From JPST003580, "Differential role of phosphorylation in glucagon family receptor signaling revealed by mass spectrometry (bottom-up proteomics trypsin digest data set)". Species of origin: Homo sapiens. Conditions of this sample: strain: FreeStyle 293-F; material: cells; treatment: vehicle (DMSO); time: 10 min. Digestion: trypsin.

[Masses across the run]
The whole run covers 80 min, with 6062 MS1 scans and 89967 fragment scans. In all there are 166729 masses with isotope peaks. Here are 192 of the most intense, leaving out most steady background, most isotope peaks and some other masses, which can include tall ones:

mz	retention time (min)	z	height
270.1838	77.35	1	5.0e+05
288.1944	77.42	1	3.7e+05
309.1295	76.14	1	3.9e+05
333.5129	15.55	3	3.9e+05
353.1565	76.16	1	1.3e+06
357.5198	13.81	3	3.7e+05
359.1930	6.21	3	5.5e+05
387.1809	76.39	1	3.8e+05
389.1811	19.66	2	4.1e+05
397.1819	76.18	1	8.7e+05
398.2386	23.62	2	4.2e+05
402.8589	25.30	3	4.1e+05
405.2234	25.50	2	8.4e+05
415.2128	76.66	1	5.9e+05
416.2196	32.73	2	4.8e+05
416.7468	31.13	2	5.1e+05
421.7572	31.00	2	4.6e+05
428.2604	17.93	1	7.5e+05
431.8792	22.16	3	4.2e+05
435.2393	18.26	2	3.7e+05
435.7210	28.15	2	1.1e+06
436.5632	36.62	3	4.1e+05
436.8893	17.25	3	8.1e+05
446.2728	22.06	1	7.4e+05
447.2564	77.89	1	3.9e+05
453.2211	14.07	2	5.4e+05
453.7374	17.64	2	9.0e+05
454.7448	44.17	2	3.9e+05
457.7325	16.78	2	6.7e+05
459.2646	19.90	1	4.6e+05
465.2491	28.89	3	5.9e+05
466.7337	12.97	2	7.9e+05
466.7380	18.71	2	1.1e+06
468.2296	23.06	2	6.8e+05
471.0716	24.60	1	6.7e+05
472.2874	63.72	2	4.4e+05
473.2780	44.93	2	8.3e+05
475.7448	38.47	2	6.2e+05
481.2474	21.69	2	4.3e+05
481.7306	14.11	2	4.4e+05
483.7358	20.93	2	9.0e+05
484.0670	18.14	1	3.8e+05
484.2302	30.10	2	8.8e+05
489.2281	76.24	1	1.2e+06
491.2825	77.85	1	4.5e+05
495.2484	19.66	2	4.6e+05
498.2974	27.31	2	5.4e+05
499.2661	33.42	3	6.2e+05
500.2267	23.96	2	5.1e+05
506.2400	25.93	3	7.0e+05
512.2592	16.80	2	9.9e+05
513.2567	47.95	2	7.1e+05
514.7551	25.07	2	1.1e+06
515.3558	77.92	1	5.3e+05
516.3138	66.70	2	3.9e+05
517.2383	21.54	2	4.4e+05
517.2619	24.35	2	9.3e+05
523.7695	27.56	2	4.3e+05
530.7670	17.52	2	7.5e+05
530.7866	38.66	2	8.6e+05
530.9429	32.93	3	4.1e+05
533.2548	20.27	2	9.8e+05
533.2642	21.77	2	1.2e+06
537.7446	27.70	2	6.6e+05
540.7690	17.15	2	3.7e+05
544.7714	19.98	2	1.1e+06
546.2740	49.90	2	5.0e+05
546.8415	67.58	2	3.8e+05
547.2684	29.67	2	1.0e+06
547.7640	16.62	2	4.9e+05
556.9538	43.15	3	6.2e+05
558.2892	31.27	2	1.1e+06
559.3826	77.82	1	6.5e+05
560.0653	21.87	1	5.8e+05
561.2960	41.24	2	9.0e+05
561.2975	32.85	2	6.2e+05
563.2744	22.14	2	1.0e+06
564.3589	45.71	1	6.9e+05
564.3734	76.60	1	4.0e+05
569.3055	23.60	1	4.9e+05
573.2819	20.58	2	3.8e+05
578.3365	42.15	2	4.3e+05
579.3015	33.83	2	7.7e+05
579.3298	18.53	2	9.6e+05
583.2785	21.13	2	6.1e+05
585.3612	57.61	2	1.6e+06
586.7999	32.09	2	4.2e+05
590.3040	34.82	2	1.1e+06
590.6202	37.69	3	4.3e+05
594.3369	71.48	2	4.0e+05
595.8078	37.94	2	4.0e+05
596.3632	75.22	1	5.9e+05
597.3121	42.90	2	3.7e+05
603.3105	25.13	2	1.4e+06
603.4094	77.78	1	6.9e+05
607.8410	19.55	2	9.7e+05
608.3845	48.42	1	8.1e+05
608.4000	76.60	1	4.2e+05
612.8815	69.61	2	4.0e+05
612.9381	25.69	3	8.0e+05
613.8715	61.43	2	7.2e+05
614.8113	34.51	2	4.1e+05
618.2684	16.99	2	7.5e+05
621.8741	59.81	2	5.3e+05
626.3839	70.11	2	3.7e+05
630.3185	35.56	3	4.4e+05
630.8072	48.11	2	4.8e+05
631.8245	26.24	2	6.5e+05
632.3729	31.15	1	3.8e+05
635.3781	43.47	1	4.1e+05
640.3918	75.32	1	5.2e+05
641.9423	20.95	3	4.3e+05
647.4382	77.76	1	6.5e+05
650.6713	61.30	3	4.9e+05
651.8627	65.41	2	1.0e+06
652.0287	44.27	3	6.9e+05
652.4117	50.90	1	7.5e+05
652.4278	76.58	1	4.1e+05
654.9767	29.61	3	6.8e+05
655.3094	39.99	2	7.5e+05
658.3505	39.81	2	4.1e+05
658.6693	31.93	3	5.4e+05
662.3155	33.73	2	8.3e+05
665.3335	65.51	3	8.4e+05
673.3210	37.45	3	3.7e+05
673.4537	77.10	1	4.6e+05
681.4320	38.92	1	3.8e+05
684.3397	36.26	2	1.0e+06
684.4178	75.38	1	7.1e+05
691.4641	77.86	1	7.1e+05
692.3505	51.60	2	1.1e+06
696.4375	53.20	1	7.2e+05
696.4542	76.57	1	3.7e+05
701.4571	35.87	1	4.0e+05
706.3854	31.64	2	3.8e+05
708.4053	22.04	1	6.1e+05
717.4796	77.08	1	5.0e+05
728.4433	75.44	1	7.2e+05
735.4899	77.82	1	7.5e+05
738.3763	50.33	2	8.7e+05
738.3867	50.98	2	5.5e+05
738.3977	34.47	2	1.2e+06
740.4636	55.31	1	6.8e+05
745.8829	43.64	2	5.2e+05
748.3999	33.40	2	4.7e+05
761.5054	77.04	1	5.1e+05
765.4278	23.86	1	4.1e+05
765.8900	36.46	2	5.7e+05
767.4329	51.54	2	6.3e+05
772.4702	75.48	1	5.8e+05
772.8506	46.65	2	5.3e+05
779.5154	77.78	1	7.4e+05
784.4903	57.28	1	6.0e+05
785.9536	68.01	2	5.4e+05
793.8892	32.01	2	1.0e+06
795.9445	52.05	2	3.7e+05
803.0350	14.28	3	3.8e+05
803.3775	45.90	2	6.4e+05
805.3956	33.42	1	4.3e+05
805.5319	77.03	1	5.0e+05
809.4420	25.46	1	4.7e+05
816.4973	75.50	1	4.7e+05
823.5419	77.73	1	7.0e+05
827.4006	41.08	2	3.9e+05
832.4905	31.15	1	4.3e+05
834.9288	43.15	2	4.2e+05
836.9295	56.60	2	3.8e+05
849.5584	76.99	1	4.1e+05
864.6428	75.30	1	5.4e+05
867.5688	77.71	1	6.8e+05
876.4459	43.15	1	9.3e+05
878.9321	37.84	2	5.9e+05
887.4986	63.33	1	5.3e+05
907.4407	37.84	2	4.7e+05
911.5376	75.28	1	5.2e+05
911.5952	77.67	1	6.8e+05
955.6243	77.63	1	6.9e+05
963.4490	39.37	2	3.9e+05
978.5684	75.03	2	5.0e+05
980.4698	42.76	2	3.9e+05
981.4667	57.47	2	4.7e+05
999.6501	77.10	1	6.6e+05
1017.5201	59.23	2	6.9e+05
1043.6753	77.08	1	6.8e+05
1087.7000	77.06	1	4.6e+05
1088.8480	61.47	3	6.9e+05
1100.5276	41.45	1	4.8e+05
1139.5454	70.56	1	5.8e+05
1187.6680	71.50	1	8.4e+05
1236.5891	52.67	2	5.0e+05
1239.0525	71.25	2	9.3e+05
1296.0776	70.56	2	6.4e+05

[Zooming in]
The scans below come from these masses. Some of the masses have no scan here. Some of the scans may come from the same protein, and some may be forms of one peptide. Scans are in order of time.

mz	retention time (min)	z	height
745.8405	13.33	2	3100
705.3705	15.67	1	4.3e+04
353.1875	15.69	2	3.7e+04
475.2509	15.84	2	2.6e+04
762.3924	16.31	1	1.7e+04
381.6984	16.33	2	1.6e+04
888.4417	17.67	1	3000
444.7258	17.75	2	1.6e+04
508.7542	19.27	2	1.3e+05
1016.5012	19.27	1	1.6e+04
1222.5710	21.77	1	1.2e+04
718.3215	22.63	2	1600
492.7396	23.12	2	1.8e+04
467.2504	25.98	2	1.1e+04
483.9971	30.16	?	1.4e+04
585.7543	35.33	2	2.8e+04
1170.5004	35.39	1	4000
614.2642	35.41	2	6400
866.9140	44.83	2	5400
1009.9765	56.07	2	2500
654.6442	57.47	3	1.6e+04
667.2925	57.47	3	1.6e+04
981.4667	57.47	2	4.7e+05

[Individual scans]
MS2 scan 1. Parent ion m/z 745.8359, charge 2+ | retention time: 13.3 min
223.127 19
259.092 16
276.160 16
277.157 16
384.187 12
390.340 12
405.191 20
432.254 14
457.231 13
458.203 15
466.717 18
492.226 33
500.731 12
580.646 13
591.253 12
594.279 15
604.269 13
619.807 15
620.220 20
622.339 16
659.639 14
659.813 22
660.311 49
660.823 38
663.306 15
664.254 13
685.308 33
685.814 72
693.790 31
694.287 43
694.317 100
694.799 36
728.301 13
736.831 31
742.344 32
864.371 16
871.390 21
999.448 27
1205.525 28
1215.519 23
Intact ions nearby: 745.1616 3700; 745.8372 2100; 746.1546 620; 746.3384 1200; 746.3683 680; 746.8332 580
Rank 1: [Carbamidomethyl]-DLQGRDEQSEEK
Certainty: 75%
Other contenders: D[Carbamidomethyl]LQGRDEQSEEK, probability 15%
Protein: Myosin-9 (MYH9, P35579)
Fragment annotation (top candidate):
223.127 19 none
259.092 16 none
276.160 16 y2
277.157 16 none
384.187 12 none
390.340 12 none
405.191 20 y3
432.254 14 none
457.231 13 none
458.203 15 none
466.717 18 none
492.226 33 y4
500.731 12 none
580.646 13 none
591.253 12 none
594.279 15 y10-H2O++
604.269 13 none
619.807 15 none
620.220 20 none
622.339 16 none
659.639 14 none
659.813 22 y11++
660.311 49 none
660.823 38 none
663.306 15 none
664.254 13 none
685.308 33 none
685.814 72 none
693.790 31 none
694.287 43 none
694.317 100 none
694.799 36 none
728.301 13 none
736.831 31 prec-H2O++
742.344 32 b6
864.371 16 y7
871.390 21 b7
999.448 27 b8
1205.525 28 y10
1215.519 23 b10

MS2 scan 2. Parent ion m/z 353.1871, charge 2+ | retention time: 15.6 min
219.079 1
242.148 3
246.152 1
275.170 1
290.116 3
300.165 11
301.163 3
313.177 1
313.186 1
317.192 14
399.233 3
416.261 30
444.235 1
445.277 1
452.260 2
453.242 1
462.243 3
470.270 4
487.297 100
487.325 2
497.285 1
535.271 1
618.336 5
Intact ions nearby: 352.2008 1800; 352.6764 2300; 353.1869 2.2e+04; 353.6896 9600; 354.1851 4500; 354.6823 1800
Rank 1: SMAVAAR
Certainty: 99%
Protein: Myosin-9 (MYH9, P35579) (or a close relative)
Fragment annotation:
219.079 1 b2
242.148 3 int AVA
246.152 1 y2
275.170 1 none
290.116 3 b3
300.165 11 y3-NH3
301.163 3 none
313.177 1 none
313.186 1 int AVAA
317.192 14 y3
399.233 3 y4-NH3
416.261 30 y4
444.235 1 none
445.277 1 none
452.260 2 none
453.242 1 none
462.243 3 none
470.270 4 y5-NH3
487.297 100 y5
487.325 2 none
497.285 1 none
535.271 1 none
618.336 5 y6

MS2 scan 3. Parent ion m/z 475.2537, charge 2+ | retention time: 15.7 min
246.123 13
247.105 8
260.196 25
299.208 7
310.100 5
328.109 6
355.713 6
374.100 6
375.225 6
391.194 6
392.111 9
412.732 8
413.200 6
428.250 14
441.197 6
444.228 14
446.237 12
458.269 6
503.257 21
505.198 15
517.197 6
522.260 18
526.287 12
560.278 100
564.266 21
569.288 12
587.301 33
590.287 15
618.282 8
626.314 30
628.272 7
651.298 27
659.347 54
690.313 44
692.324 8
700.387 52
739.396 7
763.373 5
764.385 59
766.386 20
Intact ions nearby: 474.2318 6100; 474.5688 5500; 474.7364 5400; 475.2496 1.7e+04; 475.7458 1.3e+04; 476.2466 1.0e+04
Rank 1: [Carbamidomethyl]-KLEM[Oxidation]DLK
Certainty: 85%
Protein: Myosin-9 (MYH9, P35579)
Fragment annotation:
246.123 13 none
247.105 8 none
260.196 25 y2
299.208 7 b2
310.100 5 none
328.109 6 none
355.713 6 none
374.100 6 int EM[Oxidation]D-H2O
375.225 6 y3
391.194 6 none
392.111 9 int EM[Oxidation]D
412.732 8 none
413.200 6 none
428.250 14 b3
441.197 6 none
444.228 14 none
446.237 12 none
458.269 6 none
503.257 21 none
505.198 15 int LEM[Oxidation]D
517.197 6 none
522.260 18 y4
526.287 12 none
560.278 100 none
564.266 21 none
569.288 12 none
587.301 33 y5-CH4SO
590.287 15 none
618.282 8 none
626.314 30 b5-CH4SO
628.272 7 none
651.298 27 y5
659.347 54 none
690.313 44 b5
692.324 8 none
700.387 52 y6-CH4SO
739.396 7 b6-CH4SO
763.373 5 none
764.385 59 y6
766.386 20 none

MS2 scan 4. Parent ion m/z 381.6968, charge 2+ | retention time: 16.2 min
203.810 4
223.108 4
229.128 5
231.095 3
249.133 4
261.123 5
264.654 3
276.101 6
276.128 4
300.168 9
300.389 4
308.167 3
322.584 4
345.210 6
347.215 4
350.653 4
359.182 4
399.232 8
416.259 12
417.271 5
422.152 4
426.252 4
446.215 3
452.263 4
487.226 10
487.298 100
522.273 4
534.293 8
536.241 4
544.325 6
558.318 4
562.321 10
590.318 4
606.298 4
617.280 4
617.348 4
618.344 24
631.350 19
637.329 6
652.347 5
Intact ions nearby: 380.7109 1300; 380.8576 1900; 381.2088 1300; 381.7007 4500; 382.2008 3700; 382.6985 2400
Compared with scan 2, this peptide measures about 57.02 Da heavier. Recurring here: that scan's y4, y5 and y6. Shifted by that mass: that scan's b2 to 276.101.
Rank 1: [Carbamidomethyl]-SMAVAAR
Certainty: 85%
Protein: Myosin-9 (MYH9, P35579) (or a close relative)
Fragment annotation:
203.810 4 none
223.108 4 none
229.128 5 y2-NH3
231.095 3 none
249.133 4 none
261.123 5 none
264.654 3 none
276.101 6 b2
276.128 4 none
300.168 9 y3-NH3
300.389 4 none
308.167 3 none
322.584 4 none
345.210 6 none
347.215 4 none
350.653 4 none
359.182 4 none
399.232 8 y4-NH3
416.259 12 y4
417.271 5 none
422.152 4 none
426.252 4 none
446.215 3 b4
452.263 4 none
487.226 10 none
487.298 100 y5
522.273 4 none
534.293 8 none
536.241 4 none
544.325 6 none
558.318 4 none
562.321 10 none
590.318 4 none
606.298 4 none
617.280 4 none
617.348 4 none
618.344 24 y6
631.350 19 none
637.329 6 none
652.347 5 none

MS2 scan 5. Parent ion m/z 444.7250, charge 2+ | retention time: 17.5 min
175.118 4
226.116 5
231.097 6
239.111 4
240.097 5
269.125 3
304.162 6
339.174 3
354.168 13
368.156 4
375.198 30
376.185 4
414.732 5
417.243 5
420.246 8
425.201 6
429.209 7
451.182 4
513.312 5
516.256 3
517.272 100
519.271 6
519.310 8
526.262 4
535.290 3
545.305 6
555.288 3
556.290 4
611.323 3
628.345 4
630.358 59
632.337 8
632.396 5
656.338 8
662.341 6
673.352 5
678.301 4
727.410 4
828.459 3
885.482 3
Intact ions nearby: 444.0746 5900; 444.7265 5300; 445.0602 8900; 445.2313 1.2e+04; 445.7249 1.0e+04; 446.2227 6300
Rank 1: EELAAAER
Certainty: 99%
Protein: Myosin-9 (MYH9, P35579)
Fragment annotation:
175.118 4 y1
226.116 5 none
231.097 6 a2
239.111 4 none
240.097 5 none
269.125 3 none
304.162 6 y2
339.174 3 none
354.168 13 b3-H2O
368.156 4 none
375.198 30 y3
376.185 4 none
414.732 5 none
417.243 5 none
420.246 8 none
425.201 6 b4-H2O
429.209 7 y4-NH3
451.182 4 none
513.312 5 none
516.256 3 none
517.272 100 y5
519.271 6 none
519.310 8 none
526.262 4 none
535.290 3 none
545.305 6 none
555.288 3 none
556.290 4 none
611.323 3 none
628.345 4 none
630.358 59 y6
632.337 8 none
632.396 5 none
656.338 8 none
662.341 6 none
673.352 5 none
678.301 4 none
727.410 4 none
828.459 3 none
885.482 3 none

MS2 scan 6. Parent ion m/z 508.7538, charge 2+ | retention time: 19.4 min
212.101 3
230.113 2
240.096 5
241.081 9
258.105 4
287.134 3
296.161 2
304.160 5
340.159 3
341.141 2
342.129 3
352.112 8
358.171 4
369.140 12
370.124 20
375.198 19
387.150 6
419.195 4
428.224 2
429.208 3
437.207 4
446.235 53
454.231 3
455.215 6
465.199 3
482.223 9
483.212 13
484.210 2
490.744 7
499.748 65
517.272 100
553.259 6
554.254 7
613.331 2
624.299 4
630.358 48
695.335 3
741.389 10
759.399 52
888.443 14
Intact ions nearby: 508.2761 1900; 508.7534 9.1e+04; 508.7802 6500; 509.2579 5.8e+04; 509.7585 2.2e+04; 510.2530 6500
Against scan 5, this peptide measures about 128.06 Da heavier. Recurring here: that scan's y2, y3, y5 and y6.
Rank 1: QEELAAAER
Certainty: 99%
Protein: Myosin-9 (MYH9, P35579)
Fragment annotation:
212.101 3 none
230.113 2 a2
240.096 5 b2-H2O
241.081 9 b2-NH3
258.105 4 b2
287.134 3 y2-NH3
296.161 2 none
304.160 5 y2
340.159 3 none
341.141 2 none
342.129 3 none
352.112 8 none
358.171 4 y3-NH3
369.140 12 b3-H2O
370.124 20 b3-NH3
375.198 19 y3
387.150 6 b3
419.195 4 none
428.224 2 y4-H2O
429.208 3 y4-NH3
437.207 4 none
446.235 53 y4
454.231 3 none
455.215 6 none
465.199 3 none
482.223 9 b4-H2O
483.212 13 b4-NH3
484.210 2 none
490.744 7 none
499.748 65 prec-H2O++
517.272 100 y5
553.259 6 b5-H2O
554.254 7 none
613.331 2 y6-NH3
624.299 4 b6-H2O
630.358 48 y6
695.335 3 b7-H2O
741.389 10 y7-H2O
759.399 52 y7
888.443 14 y8

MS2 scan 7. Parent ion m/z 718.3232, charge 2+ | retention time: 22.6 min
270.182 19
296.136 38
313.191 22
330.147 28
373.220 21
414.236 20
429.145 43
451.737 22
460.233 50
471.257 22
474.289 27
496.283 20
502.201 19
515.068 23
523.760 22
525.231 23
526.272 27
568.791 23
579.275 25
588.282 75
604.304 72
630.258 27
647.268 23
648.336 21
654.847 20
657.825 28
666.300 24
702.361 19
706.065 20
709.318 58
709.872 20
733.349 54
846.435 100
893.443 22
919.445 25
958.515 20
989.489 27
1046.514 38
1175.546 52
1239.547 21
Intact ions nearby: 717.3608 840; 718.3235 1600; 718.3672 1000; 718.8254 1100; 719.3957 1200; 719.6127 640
Rank 1: EMEAELEDE[Carbamidomethyl]RK
Certainty: 40%
Other contenders: EMEAELED[Carbamidomethyl]ERK, probability 35%
Protein: Myosin-9 (MYH9, P35579), if the peptide is right
Fragment annotation (top candidate):
270.182 19 none
296.136 38 none
313.191 22 none
330.147 28 none
373.220 21 none
414.236 20 none
429.145 43 none
451.737 22 none
460.233 50 none
471.257 22 none
474.289 27 none
496.283 20 none
502.201 19 none
515.068 23 none
523.760 22 y8++
525.231 23 none
526.272 27 none
568.791 23 none
579.275 25 y9-H2O++
588.282 75 y9++
604.304 72 y4
630.258 27 none
647.268 23 none
648.336 21 none
654.847 20 none
657.825 28 none
666.300 24 none
702.361 19 none
706.065 20 none
709.318 58 prec-H2O++
709.872 20 none
733.349 54 y5
846.435 100 y6
893.443 22 none
919.445 25 none
958.515 20 none
989.489 27 none
1046.514 38 y8
1175.546 52 y9
1239.547 21 none

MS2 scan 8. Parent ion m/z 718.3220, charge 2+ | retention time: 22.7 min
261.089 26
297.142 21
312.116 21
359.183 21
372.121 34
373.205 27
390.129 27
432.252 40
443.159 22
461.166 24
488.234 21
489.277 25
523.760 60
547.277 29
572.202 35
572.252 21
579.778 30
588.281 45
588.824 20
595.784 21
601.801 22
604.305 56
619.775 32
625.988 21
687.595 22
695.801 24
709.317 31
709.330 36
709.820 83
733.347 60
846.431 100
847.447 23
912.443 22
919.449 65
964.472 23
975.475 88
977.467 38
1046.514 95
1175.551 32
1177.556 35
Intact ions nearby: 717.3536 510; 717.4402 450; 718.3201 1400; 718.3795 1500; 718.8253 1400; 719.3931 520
Rank 1: EMEAELEDE[Carbamidomethyl]RK
Certainty: 35%
Other contenders: EMEAELED[Carbamidomethyl]ERK, probability 30%; EMEAELE[Carbamidomethyl]DERK, probability 5%
Protein: Myosin-9 (MYH9, P35579), if the peptide is right
Fragment annotation (top candidate):
261.089 26 b2
297.142 21 none
312.116 21 none
359.183 21 none
372.121 34 b3-H2O
373.205 27 none
390.129 27 b3
432.252 40 none
443.159 22 b4-H2O
461.166 24 b4
488.234 21 y7++
489.277 25 y3
523.760 60 y8++
547.277 29 none
572.202 35 b5-H2O
572.252 21 none
579.778 30 none
588.281 45 y9++
588.824 20 none
595.784 21 none
601.801 22 none
604.305 56 y4
619.775 32 none
625.988 21 none
687.595 22 none
695.801 24 none
709.317 31 prec-H2O++
709.330 36 none
709.820 83 none
733.347 60 y5
846.431 100 y6
847.447 23 none
912.443 22 none
919.449 65 none
964.472 23 none
975.475 88 y7
977.467 38 none
1046.514 95 y8
1175.551 32 y9
1177.556 35 none

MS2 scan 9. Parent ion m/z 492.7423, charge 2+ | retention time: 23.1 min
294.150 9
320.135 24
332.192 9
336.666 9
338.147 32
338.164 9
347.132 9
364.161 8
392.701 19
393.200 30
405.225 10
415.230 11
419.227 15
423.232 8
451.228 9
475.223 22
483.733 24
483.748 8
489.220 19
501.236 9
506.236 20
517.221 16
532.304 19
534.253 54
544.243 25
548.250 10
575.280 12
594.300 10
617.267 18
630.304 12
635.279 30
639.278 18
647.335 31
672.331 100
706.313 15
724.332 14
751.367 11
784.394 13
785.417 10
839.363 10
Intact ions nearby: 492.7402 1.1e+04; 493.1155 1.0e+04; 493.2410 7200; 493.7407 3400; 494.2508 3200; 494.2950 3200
Rank 1: EAHIDSANK
Certainty: 99%
Protein: Myosin-9 (MYH9, P35579)
Fragment annotation:
294.150 9 none
320.135 24 b3-H2O
332.192 9 y3
336.666 9 none
338.147 32 b3
338.164 9 none
347.132 9 none
364.161 8 none
392.701 19 y7++
393.200 30 none
405.225 10 none
415.230 11 none
419.227 15 y4
423.232 8 a4
451.228 9 b4
475.223 22 none
483.733 24 prec-H2O++
483.748 8 none
489.220 19 none
501.236 9 none
506.236 20 none
517.221 16 y5-NH3
532.304 19 none
534.253 54 y5
544.243 25 none
548.250 10 b5-H2O
575.280 12 none
594.300 10 none
617.267 18 none
630.304 12 y6-NH3
635.279 30 b6-H2O
639.278 18 none
647.335 31 y6
672.331 100 none
706.313 15 b7-H2O
724.332 14 b7
751.367 11 none
784.394 13 y7
785.417 10 none
839.363 10 none

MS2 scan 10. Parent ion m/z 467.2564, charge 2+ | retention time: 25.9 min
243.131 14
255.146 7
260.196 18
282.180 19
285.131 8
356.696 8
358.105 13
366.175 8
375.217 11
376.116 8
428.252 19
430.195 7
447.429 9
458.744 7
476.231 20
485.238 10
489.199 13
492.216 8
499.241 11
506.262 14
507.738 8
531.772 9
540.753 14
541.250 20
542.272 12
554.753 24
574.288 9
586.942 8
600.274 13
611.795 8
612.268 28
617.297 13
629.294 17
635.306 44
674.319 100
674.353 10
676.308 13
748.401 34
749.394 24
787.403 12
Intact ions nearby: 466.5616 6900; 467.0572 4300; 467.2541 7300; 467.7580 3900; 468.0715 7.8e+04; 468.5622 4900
Relative to scan 3, the neutral mass is about 15.99 Da lighter. The peaks in common include scan 3's b3, y2 and y3. Moved by the same mass: that scan's b5 to 674.319, y4 to 506.262, y5 to 635.306, y6 to 748.401.
Rank 1: [Carbamidomethyl]-KLEMDLK
Certainty: 85%
Protein: Myosin-9 (MYH9, P35579)
Fragment annotation:
243.131 14 none
255.146 7 none
260.196 18 y2
282.180 19 b2-NH3
285.131 8 none
356.696 8 none
358.105 13 int EMD-H2O
366.175 8 none
375.217 11 y3
376.116 8 int EMD
428.252 19 b3
430.195 7 none
447.429 9 none
458.744 7 prec-NH3++
476.231 20 none
485.238 10 none
489.199 13 int LEMD
492.216 8 none
499.241 11 none
506.262 14 y4
507.738 8 none
531.772 9 none
540.753 14 none
541.250 20 none
542.272 12 b4-NH3
554.753 24 none
574.288 9 none
586.942 8 none
600.274 13 none
611.795 8 none
612.268 28 none
617.297 13 y5-H2O
629.294 17 none
635.306 44 y5
674.319 100 b5
674.353 10 none
676.308 13 none
748.401 34 y6
749.394 24 none
787.403 12 b6

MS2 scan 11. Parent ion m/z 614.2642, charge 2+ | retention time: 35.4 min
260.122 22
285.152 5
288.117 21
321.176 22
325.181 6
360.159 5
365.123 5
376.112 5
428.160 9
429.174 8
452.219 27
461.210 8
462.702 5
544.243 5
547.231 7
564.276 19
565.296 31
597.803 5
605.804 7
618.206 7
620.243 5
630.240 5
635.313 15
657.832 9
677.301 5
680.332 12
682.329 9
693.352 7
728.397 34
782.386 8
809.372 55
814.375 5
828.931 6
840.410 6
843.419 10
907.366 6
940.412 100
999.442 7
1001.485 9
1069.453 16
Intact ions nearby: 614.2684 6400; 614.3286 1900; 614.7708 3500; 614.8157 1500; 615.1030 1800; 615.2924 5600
Rank 1: [Carbamidomethyl]-TEMEDLMSSK
Certainty: 75%
Protein: Myosin-9 (MYH9, P35579), if the peptide is right
Fragment annotation:
260.122 22 a2
285.152 5 none
288.117 21 b2
321.176 22 y3
325.181 6 none
360.159 5 int DLM
365.123 5 none
376.112 5 none
428.160 9 none
429.174 8 none
452.219 27 y4
461.210 8 none
462.702 5 none
544.243 5 none
547.231 7 none
564.276 19 none
565.296 31 y5
597.803 5 none
605.804 7 none
618.206 7 none
620.243 5 none
630.240 5 none
635.313 15 none
657.832 9 none
677.301 5 none
680.332 12 y6
682.329 9 none
693.352 7 none
728.397 34 none
782.386 8 none
809.372 55 y7
814.375 5 none
828.931 6 none
840.410 6 none
843.419 10 none
907.366 6 b7
940.412 100 y8
999.442 7 none
1001.485 9 none
1069.453 16 y9

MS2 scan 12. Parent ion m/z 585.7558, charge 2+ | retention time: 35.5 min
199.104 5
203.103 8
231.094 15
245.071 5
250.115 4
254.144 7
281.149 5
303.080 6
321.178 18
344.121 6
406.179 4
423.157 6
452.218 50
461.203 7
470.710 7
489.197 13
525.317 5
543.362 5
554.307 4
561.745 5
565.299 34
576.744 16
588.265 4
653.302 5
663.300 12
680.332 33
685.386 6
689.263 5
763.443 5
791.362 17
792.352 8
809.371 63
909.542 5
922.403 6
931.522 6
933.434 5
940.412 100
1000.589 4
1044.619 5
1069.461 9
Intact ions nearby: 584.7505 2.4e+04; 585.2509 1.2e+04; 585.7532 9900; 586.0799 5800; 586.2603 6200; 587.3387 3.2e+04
Rank 1: TEMEDLMSSK
Certainty: 99%
Protein: Myosin-9 (MYH9, P35579)
Fragment annotation:
199.104 5 none
203.103 8 a2
231.094 15 b2
245.071 5 none
250.115 4 none
254.144 7 none
281.149 5 none
303.080 6 none
321.178 18 y3
344.121 6 none
406.179 4 none
423.157 6 none
452.218 50 y4
461.203 7 none
470.710 7 y8++
489.197 13 none
525.317 5 none
543.362 5 none
554.307 4 none
561.745 5 none
565.299 34 y5
576.744 16 prec-H2O++
588.265 4 none
653.302 5 none
663.300 12 y6-NH3
680.332 33 y6
685.386 6 none
689.263 5 none
763.443 5 none
791.362 17 y7-H2O
792.352 8 y7-NH3
809.371 63 y7
909.542 5 none
922.403 6 y8-H2O
931.522 6 none
933.434 5 none
940.412 100 y8
1000.589 4 none
1044.619 5 none
1069.461 9 y9

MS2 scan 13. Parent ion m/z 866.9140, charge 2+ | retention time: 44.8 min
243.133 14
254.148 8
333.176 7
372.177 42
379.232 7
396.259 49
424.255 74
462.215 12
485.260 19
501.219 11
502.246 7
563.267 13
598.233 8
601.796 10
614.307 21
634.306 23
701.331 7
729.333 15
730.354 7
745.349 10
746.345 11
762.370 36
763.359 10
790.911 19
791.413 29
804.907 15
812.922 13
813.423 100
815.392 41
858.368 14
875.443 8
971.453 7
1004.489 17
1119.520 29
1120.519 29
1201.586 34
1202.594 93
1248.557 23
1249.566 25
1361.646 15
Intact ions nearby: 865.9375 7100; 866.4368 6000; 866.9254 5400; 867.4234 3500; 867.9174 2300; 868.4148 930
Rank 1: LEELEDELQATEDAK
Certainty: 99%
Protein: Myosin-9 (MYH9, P35579) (or a close relative)
Fragment annotation:
243.133 14 b2
254.148 8 none
333.176 7 y3
372.177 42 b3
379.232 7 none
396.259 49 none
424.255 74 none
462.215 12 y4
485.260 19 b4
501.219 11 int EELE
502.246 7 none
563.267 13 y5
598.233 8 none
601.796 10 none
614.307 21 b5
634.306 23 y6
701.331 7 a6
729.333 15 b6
730.354 7 none
745.349 10 y7-NH3
746.345 11 none
762.370 36 y7
763.359 10 none
790.911 19 none
791.413 29 none
804.907 15 none
812.922 13 none
813.423 100 none
815.392 41 none
858.368 14 b7
875.443 8 y8
971.453 7 b8
1004.489 17 y9
1119.520 29 y10
1120.519 29 y10 13C
1201.586 34 none
1202.594 93 none
1248.557 23 y11
1249.566 25 y11 13C
1361.646 15 y12

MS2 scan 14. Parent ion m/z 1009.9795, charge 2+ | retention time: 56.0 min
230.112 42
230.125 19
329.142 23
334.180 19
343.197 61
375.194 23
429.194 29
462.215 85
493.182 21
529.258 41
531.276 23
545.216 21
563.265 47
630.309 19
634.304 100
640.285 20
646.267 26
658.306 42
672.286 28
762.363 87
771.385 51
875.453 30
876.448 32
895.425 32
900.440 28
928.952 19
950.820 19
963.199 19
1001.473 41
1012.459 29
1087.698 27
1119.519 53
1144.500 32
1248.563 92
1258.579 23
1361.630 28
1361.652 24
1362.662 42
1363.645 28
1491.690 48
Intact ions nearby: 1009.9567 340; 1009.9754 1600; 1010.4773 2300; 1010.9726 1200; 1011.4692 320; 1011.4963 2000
Relative to scan 13, this peptide measures about 286.13 Da heavier. Recurring here: that scan's y4, y5, y6, y7, y8, y10, y11 and y12. Moved by the same mass: scan 13's b2 to 529.258 (b4 here), b3 to 658.306 (b5 here), b4 to 771.385 (b6 here), b5 to 900.440 (b7 here), b7 to 1144.500 (b9 here).
Rank 1: TQLE[Carbamidomethyl]ELEDELQATEDAK
Certainty: 80%
Other contenders: TQLEE[Carbamidomethyl]LEDELQATEDAK, probability 10%
Protein: Myosin-9 (MYH9, P35579) (or a close relative)
Fragment annotation (top candidate):
230.112 42 b2
230.125 19 none
329.142 23 none
334.180 19 none
343.197 61 b3
375.194 23 none
429.194 29 none
462.215 85 y4
493.182 21 none
529.258 41 b4
531.276 23 none
545.216 21 none
563.265 47 y5
630.309 19 a5
634.304 100 y6
640.285 20 b5-H2O
646.267 26 none
658.306 42 b5
672.286 28 none
762.363 87 y7
771.385 51 b6
875.453 30 y8
876.448 32 none
895.425 32 y15++
900.440 28 b7
928.952 19 none
950.820 19 none
963.199 19 none
1001.473 41 prec-NH3++
1012.459 29 none
1087.698 27 none
1119.519 53 y10
1144.500 32 b9
1248.563 92 y11
1258.579 23 none
1361.630 28 none
1361.652 24 y12
1362.662 42 none
1363.645 28 none
1491.690 48 none

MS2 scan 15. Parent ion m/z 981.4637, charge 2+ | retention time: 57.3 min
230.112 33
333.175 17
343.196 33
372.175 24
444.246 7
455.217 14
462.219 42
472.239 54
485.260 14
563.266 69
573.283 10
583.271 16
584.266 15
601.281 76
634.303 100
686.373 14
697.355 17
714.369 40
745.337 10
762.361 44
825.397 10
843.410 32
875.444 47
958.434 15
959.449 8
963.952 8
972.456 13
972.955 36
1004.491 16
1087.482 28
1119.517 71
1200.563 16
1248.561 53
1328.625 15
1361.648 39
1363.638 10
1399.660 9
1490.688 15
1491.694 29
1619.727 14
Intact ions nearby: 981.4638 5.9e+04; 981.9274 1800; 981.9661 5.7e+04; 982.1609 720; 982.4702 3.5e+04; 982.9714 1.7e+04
Relative to scan 13, the neutral mass is about 229.10 Da heavier. The peaks in common include scan 13's y5, y6, y7, y8, y9, y10, y11 and y12. Moved by the same mass: scan 13's b2 to 472.239 (b4 here), b3 to 601.281 (b5 here), b4 to 714.369 (b6 here), b5 to 843.410 (b7 here), b6 to 958.434 (b8 here).
Rank 1: TQLEELEDELQATEDAK
Certainty: 99%
Protein: Myosin-9 (MYH9, P35579) (or a close relative)
Fragment annotation:
230.112 33 b2
333.175 17 y3
343.196 33 b3
372.175 24 int LEE
444.246 7 a4
455.217 14 b4-NH3
462.219 42 y4
472.239 54 b4
485.260 14 int LEEL
563.266 69 y5
573.283 10 none
583.271 16 b5-H2O
584.266 15 none
601.281 76 b5
634.303 100 y6
686.373 14 a6
697.355 17 none
714.369 40 b6
745.337 10 y7-NH3
762.361 44 y7
825.397 10 b7-H2O
843.410 32 b7
875.444 47 y8
958.434 15 b8
959.449 8 none
963.952 8 none
972.456 13 prec-H2O++
972.955 36 prec-NH3++
1004.491 16 y9
1087.482 28 b9
1119.517 71 y10
1200.563 16 b10
1248.561 53 y11
1328.625 15 b11
1361.648 39 y12
1363.638 10 none
1399.660 9 b12
1490.688 15 y13
1491.694 29 none
1619.727 14 y14

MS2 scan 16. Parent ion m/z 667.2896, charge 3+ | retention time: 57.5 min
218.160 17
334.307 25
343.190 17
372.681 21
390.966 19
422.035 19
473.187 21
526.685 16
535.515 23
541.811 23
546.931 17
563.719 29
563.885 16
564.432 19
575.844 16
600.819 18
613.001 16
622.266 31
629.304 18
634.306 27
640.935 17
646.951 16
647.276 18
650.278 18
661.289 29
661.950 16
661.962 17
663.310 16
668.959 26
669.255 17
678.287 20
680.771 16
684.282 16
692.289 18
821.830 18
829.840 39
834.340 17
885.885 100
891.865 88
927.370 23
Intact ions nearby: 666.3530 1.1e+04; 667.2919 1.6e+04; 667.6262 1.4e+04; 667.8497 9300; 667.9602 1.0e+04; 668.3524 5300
Rank 1: TQLEELEDELQATEDAK, carrying a calcium ion in place of two protons (+37.947 Da) at an undetermined site
Certainty: 25%
Protein: Myosin-9 (MYH9, P35579) (or a close relative), if the peptide is right
Fragment annotation:
218.160 17 none
334.307 25 none
343.190 17 none
372.681 21 y7-H2O++
390.966 19 none
422.035 19 none
473.187 21 none
526.685 16 none
535.515 23 none
541.811 23 none
546.931 17 none
563.719 29 none
563.885 16 none
564.432 19 none
575.844 16 none
600.819 18 none
613.001 16 none
622.266 31 none
629.304 18 none
634.306 27 y6
640.935 17 none
646.951 16 none
647.276 18 none
650.278 18 none
661.289 29 prec-H2O+++
661.950 16 none
661.962 17 none
663.310 16 none
668.959 26 none
669.255 17 none
678.287 20 none
680.771 16 none
684.282 16 none
692.289 18 none
821.830 18 none
829.840 39 none
834.340 17 none
885.885 100 y15++
891.865 88 none
927.370 23 none

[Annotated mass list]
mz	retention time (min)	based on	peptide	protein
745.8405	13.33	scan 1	[Carbamidomethyl]-DLQGRDEQSEEK (site uncertain)	MYH9
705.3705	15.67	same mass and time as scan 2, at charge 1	SMAVAAR	MYH9 (or a close relative)
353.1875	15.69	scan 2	SMAVAAR	MYH9 (or a close relative)
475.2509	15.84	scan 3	[Carbamidomethyl]-KLEM[Oxidation]DLK	MYH9
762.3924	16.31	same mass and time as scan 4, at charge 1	[Carbamidomethyl]-SMAVAAR	MYH9 (or a close relative)
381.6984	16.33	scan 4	[Carbamidomethyl]-SMAVAAR	MYH9 (or a close relative)
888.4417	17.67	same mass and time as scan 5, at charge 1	EELAAAER	MYH9
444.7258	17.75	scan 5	EELAAAER	MYH9
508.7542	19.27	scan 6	QEELAAAER	MYH9
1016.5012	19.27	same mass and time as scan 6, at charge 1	QEELAAAER	MYH9
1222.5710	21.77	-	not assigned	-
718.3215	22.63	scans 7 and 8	EMEAELEDE[Carbamidomethyl]RK (only a guess)	MYH9, if the peptide is right
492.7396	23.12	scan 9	EAHIDSANK	MYH9
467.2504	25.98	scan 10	[Carbamidomethyl]-KLEMDLK	MYH9
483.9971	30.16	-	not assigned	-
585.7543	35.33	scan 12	TEMEDLMSSK	MYH9
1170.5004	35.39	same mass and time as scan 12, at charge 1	TEMEDLMSSK	MYH9
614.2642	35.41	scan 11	[Carbamidomethyl]-TEMEDLMSSK (uncertain)	MYH9, if the peptide is right
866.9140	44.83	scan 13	LEELEDELQATEDAK	MYH9 (or a close relative)
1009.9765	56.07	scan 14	TQLE[Carbamidomethyl]ELEDELQATEDAK (site uncertain)	MYH9 (or a close relative)
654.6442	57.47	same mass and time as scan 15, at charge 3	TQLEELEDELQATEDAK	MYH9 (or a close relative)
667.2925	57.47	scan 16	TQLEELEDELQATEDAK + a calcium ion in place of two protons (+37.947 Da) (site open) (only a guess)	MYH9 (or a close relative), if the peptide is right
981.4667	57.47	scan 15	TQLEELEDELQATEDAK	MYH9 (or a close relative)

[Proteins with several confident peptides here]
- Scans 1, 2, 3, 4, 5, 6, 9, 10, 12, 13, 14 and 15: 9 peptides of Myosin-9 (MYH9, P35579). These scans cover residues 1504-1513, 1539-1555, 1572-1583, 1606-1612, 1614-1620, 1623-1631 and 1686-1694 of its 1960 residues. 3 of the peptides could also come from a close relative. Scans 7, 8, 11 and 16 may belong here too.